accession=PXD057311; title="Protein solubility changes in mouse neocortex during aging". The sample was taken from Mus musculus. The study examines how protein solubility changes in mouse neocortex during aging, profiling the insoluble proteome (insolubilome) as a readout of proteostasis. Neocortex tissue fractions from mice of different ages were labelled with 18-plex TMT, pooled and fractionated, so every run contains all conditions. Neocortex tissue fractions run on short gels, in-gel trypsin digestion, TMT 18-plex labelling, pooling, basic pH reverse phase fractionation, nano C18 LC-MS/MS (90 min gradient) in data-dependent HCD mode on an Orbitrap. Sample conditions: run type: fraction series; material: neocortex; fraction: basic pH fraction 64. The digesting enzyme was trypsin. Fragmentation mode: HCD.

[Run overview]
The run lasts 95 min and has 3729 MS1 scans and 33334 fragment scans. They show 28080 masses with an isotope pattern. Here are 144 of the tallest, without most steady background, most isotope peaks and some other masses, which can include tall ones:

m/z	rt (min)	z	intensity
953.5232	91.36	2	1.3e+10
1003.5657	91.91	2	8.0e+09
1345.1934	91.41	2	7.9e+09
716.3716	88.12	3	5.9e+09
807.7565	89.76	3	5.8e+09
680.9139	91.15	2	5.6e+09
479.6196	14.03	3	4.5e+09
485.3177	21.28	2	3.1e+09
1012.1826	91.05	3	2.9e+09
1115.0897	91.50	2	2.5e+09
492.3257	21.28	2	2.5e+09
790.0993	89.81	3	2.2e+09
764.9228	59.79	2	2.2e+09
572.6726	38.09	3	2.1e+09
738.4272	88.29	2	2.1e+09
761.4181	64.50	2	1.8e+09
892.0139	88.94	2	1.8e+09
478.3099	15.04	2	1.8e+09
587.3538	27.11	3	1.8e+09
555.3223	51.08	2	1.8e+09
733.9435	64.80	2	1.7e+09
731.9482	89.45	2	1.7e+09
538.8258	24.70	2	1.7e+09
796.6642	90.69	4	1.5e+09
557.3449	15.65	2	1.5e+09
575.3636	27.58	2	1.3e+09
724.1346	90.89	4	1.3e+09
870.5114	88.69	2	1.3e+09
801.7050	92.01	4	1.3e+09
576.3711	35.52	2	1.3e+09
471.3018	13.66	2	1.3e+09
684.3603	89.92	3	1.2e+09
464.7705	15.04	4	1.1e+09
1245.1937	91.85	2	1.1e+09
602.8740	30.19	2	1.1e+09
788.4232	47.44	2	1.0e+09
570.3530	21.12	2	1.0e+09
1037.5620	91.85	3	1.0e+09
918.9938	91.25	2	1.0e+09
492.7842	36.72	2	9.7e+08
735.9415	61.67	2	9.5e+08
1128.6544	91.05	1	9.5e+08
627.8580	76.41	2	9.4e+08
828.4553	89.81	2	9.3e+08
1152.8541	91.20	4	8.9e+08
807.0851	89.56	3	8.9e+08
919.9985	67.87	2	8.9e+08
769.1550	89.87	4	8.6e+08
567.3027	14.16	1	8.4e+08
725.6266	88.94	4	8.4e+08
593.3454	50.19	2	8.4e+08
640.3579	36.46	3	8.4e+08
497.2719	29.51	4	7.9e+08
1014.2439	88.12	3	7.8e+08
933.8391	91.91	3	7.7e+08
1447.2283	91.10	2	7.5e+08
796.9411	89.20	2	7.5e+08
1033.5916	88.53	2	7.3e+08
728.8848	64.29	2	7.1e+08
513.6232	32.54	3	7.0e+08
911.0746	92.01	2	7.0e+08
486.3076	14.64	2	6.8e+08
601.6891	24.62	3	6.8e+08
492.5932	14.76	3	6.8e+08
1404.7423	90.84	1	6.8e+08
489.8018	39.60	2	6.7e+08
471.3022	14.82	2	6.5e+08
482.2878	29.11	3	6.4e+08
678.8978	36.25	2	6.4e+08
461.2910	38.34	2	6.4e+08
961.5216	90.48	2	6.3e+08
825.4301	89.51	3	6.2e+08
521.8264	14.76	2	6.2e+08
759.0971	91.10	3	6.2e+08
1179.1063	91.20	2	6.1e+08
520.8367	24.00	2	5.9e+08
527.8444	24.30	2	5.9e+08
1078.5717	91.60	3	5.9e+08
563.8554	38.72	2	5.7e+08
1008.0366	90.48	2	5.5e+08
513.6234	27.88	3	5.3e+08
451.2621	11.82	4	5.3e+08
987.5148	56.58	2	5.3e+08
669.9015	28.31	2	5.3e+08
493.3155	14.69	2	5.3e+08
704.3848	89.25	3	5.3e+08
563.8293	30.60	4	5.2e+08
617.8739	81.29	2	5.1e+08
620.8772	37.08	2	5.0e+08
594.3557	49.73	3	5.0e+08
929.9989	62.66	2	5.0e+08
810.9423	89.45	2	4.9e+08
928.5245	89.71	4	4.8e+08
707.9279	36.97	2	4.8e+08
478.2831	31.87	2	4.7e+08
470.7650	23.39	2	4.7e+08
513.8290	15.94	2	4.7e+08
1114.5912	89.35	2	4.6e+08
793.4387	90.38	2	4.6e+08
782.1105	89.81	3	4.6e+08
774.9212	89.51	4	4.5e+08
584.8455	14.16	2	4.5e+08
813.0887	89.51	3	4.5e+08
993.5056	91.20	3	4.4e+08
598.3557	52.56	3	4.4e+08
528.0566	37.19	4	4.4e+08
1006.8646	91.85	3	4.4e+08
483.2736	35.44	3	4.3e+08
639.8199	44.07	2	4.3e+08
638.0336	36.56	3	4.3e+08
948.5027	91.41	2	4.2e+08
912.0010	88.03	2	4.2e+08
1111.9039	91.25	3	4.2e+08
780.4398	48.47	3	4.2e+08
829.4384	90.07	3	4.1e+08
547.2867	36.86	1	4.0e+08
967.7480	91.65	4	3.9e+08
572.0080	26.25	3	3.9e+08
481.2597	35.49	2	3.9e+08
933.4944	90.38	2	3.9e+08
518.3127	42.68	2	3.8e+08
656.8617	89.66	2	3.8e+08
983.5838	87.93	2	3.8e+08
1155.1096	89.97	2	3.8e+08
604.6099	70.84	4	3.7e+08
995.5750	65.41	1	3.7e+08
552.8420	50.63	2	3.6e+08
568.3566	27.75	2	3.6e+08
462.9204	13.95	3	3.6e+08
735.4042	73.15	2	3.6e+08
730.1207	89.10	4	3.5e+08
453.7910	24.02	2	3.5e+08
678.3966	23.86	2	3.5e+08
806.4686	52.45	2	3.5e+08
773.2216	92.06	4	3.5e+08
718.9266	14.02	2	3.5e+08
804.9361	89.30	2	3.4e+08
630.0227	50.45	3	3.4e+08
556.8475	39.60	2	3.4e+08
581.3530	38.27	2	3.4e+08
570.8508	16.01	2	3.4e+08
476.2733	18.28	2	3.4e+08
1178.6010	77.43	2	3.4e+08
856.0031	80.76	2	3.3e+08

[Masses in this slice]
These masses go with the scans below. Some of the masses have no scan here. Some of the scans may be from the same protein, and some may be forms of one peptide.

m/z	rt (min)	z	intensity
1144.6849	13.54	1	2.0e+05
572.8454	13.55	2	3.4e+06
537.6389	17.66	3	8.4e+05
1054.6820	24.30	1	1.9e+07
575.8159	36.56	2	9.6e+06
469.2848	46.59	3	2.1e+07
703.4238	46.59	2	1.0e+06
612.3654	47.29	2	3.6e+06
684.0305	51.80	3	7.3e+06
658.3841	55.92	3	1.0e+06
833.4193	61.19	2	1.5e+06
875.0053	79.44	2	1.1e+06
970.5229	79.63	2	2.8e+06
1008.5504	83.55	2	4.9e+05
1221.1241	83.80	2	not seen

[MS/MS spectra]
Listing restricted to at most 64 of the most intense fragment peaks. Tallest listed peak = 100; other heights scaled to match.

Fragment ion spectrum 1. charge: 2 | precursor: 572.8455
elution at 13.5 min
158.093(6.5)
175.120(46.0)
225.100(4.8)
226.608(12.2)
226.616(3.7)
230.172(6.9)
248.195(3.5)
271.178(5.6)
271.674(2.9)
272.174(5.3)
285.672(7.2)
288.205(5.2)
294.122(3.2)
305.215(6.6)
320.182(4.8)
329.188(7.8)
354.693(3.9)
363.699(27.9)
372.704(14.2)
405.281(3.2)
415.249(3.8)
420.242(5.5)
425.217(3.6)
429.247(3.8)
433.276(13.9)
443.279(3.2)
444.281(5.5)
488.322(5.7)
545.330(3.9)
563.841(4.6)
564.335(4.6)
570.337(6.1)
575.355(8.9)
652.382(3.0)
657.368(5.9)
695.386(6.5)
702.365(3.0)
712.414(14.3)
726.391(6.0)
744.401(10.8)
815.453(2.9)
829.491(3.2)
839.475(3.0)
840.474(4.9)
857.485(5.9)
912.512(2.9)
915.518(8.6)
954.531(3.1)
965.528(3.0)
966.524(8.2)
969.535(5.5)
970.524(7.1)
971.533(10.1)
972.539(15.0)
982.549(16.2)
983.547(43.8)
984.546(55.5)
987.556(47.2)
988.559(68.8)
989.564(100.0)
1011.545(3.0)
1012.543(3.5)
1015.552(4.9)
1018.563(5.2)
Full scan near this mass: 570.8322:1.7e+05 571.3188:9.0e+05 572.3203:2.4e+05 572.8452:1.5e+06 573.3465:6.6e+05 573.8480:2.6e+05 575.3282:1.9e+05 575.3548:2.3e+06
Ranking: {"[TMTpro]-QHSSILR": "99%"}
Labelled peaks:
175.12  y1
363.70  b4-H2O++
712.41  y6
372.70  b4++
433.28  b1
744.40  b4
575.36  y5
305.22  intact tag
695.39  y6-NH3
158.09  y1-NH3
570.34  b2
726.39  b4-H2O
857.49  b5
657.37  b3
488.32  y4
271.18  y2-NH3
420.24  b5-H2O++
288.21  y2
564.34  parent-NH3++
563.84  parent-H2O++
429.25  b5++
425.22  internal HSSI
829.49  a5
405.28  a1
839.48  b5-H2O

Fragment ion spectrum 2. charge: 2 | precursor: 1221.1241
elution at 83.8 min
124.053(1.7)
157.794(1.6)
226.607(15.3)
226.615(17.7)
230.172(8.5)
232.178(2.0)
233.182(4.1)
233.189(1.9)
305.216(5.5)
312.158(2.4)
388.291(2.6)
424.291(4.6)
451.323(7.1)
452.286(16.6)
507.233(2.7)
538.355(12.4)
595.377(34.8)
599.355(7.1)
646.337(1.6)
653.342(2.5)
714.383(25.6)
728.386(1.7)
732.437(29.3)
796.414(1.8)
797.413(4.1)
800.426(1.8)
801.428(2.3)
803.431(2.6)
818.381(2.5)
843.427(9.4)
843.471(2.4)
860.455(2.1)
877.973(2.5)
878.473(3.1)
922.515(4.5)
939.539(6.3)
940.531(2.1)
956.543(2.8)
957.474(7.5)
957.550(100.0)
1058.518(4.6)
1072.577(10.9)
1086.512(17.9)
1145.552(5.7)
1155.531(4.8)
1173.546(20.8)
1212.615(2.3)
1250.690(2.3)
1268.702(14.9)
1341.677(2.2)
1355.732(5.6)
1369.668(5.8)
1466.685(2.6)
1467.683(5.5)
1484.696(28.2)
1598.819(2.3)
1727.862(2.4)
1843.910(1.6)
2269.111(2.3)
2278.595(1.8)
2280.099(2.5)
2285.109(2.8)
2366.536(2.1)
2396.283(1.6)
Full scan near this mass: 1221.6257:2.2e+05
Ranking: {"[TMTpro]-FFDENESPVDPQHGSK[TMTpro]": "99%"}
Labelled peaks:
957.55  y6
595.38  y3
732.44  y4
1484.70  b10
714.38  b3
1173.55  b7
1086.51  b6
452.29  b1
1268.70  y9
538.36  y2
1072.58  y7
843.43  b4
957.47  b5
599.36  b2
451.32  y1
939.54  y6-H2O
1369.67  b9
1145.55  a7
1355.73  y10
305.22  intact tag
1155.53  b7-H2O
1058.52  a6
424.29  a1
507.23  internal PQHGS
1466.69  b10-H2O
843.47  y5-NH3
312.16  internal PVD
1727.86  y13
1212.62  parent-NH3++
1598.82  y12
1250.69  y9-H2O
1341.68  a9
940.53  y6-NH3

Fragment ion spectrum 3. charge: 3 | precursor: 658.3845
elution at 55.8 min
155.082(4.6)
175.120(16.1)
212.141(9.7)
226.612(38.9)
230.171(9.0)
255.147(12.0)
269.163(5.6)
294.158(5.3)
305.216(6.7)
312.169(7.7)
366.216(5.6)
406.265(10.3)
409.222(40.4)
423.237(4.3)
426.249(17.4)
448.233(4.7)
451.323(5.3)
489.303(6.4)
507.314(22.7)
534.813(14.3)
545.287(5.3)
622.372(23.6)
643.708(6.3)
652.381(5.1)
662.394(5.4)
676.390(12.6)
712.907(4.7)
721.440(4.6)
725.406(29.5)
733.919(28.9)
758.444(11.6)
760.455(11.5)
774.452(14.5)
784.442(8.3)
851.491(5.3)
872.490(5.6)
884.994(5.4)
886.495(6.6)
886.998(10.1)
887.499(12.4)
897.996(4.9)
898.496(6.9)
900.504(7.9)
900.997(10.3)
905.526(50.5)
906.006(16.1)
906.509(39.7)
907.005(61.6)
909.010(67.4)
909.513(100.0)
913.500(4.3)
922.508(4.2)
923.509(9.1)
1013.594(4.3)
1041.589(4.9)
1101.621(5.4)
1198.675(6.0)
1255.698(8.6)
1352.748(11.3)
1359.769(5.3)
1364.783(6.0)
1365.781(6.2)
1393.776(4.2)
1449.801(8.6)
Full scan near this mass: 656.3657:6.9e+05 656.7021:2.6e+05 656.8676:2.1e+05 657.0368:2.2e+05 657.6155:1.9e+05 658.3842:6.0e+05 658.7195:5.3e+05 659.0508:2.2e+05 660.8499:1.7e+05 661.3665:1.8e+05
Ranking: {"[TMTpro]-TTPPGPGRPSVPVPGPR": "99%"}
Labelled peaks:
905.53  y9
409.22  y4-NH3
725.41  y15-NH3++
733.92  y15++
622.37  y6
507.31  b2
426.25  y4
175.12  y1
774.45  b13++
534.81  b8++
676.39  b11++
255.15  y2-NH3
758.44  b5
1352.75  y14-NH3
406.27  b1
1449.80  y15-NH3
1255.70  y13-NH3
784.44  y16++
312.17  y3-NH3
305.22  intact tag
489.30  b2-H2O
1198.68  y12-NH3
1101.62  y11-NH3
851.49  b15++
652.38  parent-H2O+++
155.08  internal PG
721.44  y7

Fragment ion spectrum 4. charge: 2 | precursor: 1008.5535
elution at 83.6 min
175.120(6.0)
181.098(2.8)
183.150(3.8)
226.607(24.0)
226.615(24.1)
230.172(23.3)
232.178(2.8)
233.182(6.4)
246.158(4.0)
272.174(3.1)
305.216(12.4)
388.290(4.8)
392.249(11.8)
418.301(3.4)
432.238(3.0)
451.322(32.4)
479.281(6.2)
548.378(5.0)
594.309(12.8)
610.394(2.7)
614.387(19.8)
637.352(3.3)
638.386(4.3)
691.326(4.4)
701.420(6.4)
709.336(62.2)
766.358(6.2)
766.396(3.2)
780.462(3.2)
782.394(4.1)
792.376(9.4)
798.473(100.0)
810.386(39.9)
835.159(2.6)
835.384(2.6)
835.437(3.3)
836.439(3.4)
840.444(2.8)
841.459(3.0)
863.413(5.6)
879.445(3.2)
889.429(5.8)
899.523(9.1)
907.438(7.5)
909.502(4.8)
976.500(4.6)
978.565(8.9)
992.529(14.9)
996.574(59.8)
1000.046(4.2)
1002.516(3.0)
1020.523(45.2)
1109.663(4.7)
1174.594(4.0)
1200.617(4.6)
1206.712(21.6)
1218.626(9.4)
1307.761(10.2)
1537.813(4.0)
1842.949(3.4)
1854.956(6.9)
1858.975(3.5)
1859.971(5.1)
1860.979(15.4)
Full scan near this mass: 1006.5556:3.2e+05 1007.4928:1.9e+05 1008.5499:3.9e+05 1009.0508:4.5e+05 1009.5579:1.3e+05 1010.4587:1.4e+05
Ranking: {"[TMTpro]-SSDDTPLPTPSYK[TMTpro]": "99%"}
Labelled peaks:
798.47  y4
709.34  b4
996.57  y6
1020.52  b7
810.39  b5
451.32  y1
1206.71  y8
614.39  y2
992.53  a7
594.31  b3
305.22  intact tag
392.25  b1
1307.76  y9
792.38  b5-H2O
1218.63  b9
899.52  y5
978.57  y6-H2O
907.44  b6
701.42  y3
479.28  b2
889.43  b6-H2O
1109.66  y7
1200.62  b9-H2O
691.33  b4-H2O
782.39  a5
1537.81  y11
879.45  a6
780.46  y4-H2O
1002.52  b7-H2O

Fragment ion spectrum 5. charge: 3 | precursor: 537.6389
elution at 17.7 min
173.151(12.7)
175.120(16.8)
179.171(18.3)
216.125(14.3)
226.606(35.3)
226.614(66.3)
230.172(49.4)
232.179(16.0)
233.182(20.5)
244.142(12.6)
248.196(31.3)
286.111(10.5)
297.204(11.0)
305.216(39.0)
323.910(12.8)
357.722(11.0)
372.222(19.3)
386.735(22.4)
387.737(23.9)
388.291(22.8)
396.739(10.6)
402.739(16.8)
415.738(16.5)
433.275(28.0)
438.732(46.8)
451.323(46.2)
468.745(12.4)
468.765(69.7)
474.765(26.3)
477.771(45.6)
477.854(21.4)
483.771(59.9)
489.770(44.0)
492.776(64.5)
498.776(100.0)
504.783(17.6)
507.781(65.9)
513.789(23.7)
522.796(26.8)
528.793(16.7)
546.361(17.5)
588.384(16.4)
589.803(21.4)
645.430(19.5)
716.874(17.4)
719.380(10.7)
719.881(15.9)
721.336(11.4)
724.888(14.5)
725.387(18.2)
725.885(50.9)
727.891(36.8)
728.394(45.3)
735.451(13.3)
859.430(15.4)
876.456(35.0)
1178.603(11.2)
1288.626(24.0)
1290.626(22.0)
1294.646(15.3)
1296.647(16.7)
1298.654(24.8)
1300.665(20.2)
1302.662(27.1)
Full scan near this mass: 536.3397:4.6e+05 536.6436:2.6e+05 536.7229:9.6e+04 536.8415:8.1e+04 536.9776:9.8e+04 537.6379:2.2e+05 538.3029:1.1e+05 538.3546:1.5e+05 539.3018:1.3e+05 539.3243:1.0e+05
Ranking: {"[TMTpro]-DRANDFHK[TMTpro]": "40%"}
Labelled peaks:
438.73  b5++
451.32  y1
305.22  intact tag
876.46  b5
588.38  y2
859.43  b5-NH3
735.45  y3

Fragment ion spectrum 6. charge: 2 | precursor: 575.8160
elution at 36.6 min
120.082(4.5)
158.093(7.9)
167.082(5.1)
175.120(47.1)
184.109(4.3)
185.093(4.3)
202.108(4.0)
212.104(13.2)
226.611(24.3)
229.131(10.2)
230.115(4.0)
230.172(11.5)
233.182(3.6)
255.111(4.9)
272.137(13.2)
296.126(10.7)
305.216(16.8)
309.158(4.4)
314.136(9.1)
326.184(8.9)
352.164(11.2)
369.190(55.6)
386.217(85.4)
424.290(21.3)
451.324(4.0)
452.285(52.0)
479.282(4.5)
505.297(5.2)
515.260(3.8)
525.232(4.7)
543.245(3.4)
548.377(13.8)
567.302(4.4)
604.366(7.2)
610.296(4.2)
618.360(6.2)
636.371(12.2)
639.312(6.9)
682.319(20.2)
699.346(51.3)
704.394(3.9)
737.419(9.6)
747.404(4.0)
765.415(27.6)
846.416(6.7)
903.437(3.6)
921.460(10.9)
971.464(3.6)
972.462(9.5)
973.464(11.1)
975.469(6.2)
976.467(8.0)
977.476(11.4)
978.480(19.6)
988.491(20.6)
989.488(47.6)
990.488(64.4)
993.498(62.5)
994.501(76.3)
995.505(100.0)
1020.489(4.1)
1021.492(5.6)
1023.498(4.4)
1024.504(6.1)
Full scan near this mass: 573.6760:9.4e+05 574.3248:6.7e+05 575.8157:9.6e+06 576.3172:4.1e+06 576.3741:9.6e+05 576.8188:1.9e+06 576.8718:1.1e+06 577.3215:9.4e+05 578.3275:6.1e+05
Ranking: {"[TMTpro]-FPSEPNR": "90%"}
Labelled peaks:
386.22  y3
369.19  y3-NH3
452.29  b1
699.35  y6
175.12  y1
765.42  b4
424.29  a1
682.32  y6-NH3
305.22  intact tag
272.14  y2-NH3
636.37  b3
296.13  internal PSE-H2O
737.42  a4
314.14  internal PSE
158.09  y1-NH3
618.36  b3-H2O
525.23  internal PSEPN
120.08  immonium F
567.30  parent-NH3++
747.40  b4-H2O
515.26  y4

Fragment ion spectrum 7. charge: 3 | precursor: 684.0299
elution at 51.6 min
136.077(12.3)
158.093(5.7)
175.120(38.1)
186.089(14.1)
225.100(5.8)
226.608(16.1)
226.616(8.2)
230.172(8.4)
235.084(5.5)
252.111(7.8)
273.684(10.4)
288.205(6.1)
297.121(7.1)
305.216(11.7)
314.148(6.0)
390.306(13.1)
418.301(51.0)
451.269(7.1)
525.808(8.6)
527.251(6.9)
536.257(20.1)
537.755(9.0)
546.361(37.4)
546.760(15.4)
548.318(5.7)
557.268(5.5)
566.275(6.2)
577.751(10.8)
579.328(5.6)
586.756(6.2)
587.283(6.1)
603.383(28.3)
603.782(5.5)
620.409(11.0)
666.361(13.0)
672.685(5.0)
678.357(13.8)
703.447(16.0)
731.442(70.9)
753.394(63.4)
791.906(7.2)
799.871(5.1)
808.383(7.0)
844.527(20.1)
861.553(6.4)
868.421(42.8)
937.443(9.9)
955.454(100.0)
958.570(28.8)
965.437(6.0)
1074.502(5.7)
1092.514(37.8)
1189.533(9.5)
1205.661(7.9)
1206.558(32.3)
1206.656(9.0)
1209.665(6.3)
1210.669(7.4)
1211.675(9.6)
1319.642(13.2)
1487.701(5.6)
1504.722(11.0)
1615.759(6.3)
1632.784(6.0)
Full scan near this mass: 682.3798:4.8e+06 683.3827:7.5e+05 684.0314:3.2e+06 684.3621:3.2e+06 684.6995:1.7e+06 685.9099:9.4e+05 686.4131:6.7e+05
Ranking: {"[TMTpro]-IQGQLNHSDSSQYIR": "99%"}
Labelled peaks:
955.45  y8
731.44  b4
753.39  y6
418.30  b1
868.42  y7
175.12  y1
1092.51  y9
546.36  b2
1206.56  y10
958.57  b6
603.38  b3
844.53  b5
703.45  a4
546.76  y9++
186.09  internal QG
678.36  parent-NH3+++
1319.64  y11
390.31  a1
666.36  y5
136.08  immonium Y
305.22  intact tag
1504.72  y13
937.44  y8-H2O
1189.53  y10-NH3
537.76  y9-H2O++
252.11  internal NH
451.27  y3
808.38  y14-NH3++
1615.76  y14-NH3
288.21  y2
314.15  internal QGQ
1632.78  y14
225.10  internal HS
548.32  b7++
158.09  y1-NH3
1074.50  y9-H2O
1487.70  y13-NH3
579.33  y4
603.78  y10++

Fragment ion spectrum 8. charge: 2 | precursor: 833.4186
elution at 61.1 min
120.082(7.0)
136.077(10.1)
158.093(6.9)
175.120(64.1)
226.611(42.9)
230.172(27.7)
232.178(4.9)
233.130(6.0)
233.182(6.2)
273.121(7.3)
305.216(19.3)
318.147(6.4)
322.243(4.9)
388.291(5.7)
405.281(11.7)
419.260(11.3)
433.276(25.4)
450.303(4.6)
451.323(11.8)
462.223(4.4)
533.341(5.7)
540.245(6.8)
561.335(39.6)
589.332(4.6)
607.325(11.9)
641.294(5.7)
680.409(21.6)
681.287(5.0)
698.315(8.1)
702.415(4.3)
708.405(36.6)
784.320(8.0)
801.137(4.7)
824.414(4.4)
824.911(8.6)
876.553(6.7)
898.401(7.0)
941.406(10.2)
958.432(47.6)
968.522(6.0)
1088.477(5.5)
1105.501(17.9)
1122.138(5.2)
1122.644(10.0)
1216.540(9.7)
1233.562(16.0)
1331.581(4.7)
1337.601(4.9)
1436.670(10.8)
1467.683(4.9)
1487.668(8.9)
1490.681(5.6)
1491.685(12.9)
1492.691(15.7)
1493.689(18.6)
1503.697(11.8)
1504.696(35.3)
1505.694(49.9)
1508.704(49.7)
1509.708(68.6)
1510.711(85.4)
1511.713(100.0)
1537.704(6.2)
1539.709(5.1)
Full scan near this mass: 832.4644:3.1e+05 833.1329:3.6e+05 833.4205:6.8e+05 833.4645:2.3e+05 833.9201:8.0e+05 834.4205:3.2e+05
Ranking: {"[TMTpro]-QQFPYGTSYDR": "99%"}
Labelled peaks:
175.12  y1
958.43  y8
561.34  b2
708.41  b3
433.28  b1
680.41  a3
305.22  intact tag
1105.50  y9
1233.56  y10
405.28  a1
941.41  y8-NH3
136.08  immonium Y
1216.54  y10-NH3
824.91  parent-NH3++
698.32  y6
273.12  y2-NH3
120.08  immonium F
158.09  y1-NH3
540.25  y4
318.15  internal PYG
968.52  b5
533.34  a2
641.29  y5
1088.48  y9-NH3
681.29  y6-NH3
824.41  parent-H2O++

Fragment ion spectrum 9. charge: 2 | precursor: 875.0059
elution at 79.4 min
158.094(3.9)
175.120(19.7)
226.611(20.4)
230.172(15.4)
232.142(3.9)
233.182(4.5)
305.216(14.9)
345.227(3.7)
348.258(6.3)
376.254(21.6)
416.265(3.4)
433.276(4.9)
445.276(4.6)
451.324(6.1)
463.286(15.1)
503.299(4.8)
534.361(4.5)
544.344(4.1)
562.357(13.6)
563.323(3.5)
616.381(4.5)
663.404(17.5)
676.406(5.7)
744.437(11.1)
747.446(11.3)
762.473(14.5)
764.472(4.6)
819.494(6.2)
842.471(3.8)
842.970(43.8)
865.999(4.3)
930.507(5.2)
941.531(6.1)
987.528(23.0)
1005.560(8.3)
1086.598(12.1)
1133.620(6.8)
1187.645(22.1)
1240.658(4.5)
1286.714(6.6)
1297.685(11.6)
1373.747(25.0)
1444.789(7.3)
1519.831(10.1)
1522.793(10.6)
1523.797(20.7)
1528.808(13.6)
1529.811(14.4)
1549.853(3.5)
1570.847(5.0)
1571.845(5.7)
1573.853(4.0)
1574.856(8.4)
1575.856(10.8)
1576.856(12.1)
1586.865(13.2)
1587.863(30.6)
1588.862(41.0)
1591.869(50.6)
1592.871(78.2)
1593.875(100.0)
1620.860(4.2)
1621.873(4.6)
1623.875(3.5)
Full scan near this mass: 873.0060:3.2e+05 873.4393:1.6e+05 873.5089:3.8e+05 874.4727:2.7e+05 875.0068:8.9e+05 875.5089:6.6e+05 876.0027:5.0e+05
Ranking: {"[TMTpro]-ASVTVGGEQISAIGR": "90%"}
Labelled peaks:
1373.75  y14
987.53  y10
1187.65  y12
376.25  b1
175.12  y1
663.40  b4
463.29  b2
305.22  intact tag
762.47  b5
562.36  b3
1086.60  y11
744.44  y7
1005.56  b8
1133.62  b9
1286.71  y13
348.26  a1
819.49  b6
930.51  y9
503.30  y5
445.28  b2-H2O
534.36  a3
616.38  y6
866.00  parent-H2O++
544.34  b3-H2O
158.09  y1-NH3
232.14  y2
345.23  y3
416.27  y4

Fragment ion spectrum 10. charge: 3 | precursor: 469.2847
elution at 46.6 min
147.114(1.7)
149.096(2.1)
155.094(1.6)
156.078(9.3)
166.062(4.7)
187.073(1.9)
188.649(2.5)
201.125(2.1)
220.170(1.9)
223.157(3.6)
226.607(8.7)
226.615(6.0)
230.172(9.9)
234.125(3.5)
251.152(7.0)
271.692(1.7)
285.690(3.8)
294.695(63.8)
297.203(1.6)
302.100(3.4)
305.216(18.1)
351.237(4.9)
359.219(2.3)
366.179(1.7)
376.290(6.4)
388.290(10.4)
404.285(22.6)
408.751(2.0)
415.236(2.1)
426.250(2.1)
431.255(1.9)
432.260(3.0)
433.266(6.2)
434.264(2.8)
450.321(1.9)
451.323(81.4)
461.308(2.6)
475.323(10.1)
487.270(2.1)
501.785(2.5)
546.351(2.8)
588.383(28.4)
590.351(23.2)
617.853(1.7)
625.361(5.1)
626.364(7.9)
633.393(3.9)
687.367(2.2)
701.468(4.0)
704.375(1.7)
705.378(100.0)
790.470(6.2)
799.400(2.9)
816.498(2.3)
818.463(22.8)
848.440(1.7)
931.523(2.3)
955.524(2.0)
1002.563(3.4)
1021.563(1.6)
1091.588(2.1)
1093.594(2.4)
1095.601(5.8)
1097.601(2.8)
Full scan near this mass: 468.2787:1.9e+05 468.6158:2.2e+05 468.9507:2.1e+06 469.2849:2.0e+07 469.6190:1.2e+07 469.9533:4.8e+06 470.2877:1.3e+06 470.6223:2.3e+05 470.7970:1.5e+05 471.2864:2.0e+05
Ranking: {"[TMTpro]-VADDLHK[TMTpro]": "99%"}
Labelled peaks:
705.38  b4
451.32  y1
294.70  y2++
588.38  y2
590.35  b3
818.46  b5
404.29  b1
305.22  intact tag
475.32  b2
251.15  internal LH
376.29  a1
790.47  a5
351.24  y3++
701.47  y3
223.16  internal LH-CO
302.10  internal ADD
1002.56  y6
501.79  y6++
931.52  y5
816.50  y4
687.37  b4-H2O
955.52  b6
408.75  y4++
187.07  internal AD
366.18  internal DLH

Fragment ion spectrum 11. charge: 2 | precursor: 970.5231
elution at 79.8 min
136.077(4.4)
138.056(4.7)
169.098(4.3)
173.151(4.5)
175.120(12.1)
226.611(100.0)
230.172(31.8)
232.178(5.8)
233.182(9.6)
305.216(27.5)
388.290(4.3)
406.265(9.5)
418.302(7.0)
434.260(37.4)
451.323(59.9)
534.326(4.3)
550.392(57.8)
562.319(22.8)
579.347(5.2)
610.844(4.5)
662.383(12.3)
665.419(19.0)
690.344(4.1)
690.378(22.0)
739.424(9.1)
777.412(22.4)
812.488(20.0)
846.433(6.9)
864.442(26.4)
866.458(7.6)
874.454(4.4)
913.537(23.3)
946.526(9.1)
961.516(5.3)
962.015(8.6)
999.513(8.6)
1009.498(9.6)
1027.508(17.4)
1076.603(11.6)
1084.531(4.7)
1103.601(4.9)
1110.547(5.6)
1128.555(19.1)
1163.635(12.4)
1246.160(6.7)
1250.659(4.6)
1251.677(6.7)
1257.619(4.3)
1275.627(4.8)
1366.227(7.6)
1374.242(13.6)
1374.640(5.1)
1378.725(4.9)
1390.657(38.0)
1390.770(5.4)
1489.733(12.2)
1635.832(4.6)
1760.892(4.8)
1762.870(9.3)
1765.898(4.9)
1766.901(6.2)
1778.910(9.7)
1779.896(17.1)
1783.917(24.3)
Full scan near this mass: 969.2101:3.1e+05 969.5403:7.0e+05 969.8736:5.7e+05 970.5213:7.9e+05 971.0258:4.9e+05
Ranking: {"[TMTpro]-EQQSSYTFDVK[TMTpro]": "99%"}
Labelled peaks:
451.32  y1
550.39  y2
1390.66  b9
434.26  b1
305.22  intact tag
864.44  b5
913.54  y5
562.32  b2
777.41  b4
690.38  b3
812.49  y4
1128.56  b7
665.42  y3
1027.51  b6
1163.64  y7
662.38  a3
1489.73  b10
1076.60  y6
1009.50  b6-H2O
406.27  a1
999.51  a6
962.02  parent-NH3++
846.43  b5-H2O
1110.55  b7-H2O
961.52  parent-H2O++
1378.73  y9
1275.63  b8
1250.66  y8
136.08  immonium Y
534.33  a2
1257.62  b8-H2O

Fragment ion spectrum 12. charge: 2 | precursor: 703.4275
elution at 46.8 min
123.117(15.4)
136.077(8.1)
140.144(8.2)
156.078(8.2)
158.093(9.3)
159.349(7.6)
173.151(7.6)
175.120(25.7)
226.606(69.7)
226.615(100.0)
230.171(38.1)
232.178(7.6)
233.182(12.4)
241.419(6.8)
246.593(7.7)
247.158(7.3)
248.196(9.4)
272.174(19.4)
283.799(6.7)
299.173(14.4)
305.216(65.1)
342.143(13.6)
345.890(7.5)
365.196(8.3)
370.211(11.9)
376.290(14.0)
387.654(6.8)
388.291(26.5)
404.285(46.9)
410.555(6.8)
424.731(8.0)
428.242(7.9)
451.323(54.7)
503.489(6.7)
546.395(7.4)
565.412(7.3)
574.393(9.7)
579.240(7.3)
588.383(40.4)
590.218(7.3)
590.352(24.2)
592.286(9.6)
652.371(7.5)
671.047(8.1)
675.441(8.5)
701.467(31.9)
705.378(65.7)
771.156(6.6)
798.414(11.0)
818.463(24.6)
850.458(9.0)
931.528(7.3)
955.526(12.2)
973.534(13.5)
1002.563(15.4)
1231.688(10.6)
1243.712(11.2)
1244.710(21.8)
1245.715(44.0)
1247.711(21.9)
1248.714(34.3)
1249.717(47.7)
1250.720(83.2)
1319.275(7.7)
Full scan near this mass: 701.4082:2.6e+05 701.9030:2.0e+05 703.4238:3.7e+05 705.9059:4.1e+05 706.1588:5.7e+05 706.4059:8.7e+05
Same neutral mass as scan 10, at another charge and at about the same time. The peaks in common include scan 10's b4, b5, b6, y1, y2, y3, y5 and y6.
Ranking: {"[TMTpro]-VADDLHK[TMTpro]": "90%"}
Labelled peaks:
705.38  b4
305.22  intact tag
451.32  y1
404.29  b1
588.38  y2
701.47  y3
818.46  b5
590.35  b3
1002.56  y6
376.29  a1
955.53  b6
931.53  y5

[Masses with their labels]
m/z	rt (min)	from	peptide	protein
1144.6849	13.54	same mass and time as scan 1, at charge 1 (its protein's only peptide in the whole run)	[TMTpro]-QHSSILR	Clstn1 (rests on one peptide)
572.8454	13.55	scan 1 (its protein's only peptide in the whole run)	[TMTpro]-QHSSILR	Clstn1 (rests on one peptide)
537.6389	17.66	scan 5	[TMTpro]-DRANDFHK[TMTpro] (only a guess)	Golm2, if the peptide is right
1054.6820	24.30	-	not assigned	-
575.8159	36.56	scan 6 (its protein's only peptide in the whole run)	[TMTpro]-FPSEPNR	Dpp8 (rests on one peptide)
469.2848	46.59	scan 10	[TMTpro]-VADDLHK[TMTpro]	Ktn1
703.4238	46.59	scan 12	[TMTpro]-VADDLHK[TMTpro]	Ktn1
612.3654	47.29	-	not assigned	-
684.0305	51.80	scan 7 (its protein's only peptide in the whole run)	[TMTpro]-IQGQLNHSDSSQYIR	Evi5l (rests on one peptide)
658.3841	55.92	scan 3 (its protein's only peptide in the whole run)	[TMTpro]-TTPPGPGRPSVPVPGPR	Carmil3 (rests on one peptide)
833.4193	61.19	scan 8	[TMTpro]-QQFPYGTSYDR	Arid1b
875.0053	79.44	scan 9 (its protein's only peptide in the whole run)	[TMTpro]-ASVTVGGEQISAIGR	Dtd1 (rests on one peptide)
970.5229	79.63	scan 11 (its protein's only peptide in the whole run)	[TMTpro]-EQQSSYTFDVK[TMTpro]	Pcdh9 (rests on one peptide)
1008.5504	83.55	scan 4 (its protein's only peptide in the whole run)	[TMTpro]-SSDDTPLPTPSYK[TMTpro]	Dhx38 (rests on one peptide)
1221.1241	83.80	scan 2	[TMTpro]-FFDENESPVDPQHGSK[TMTpro]	Golm2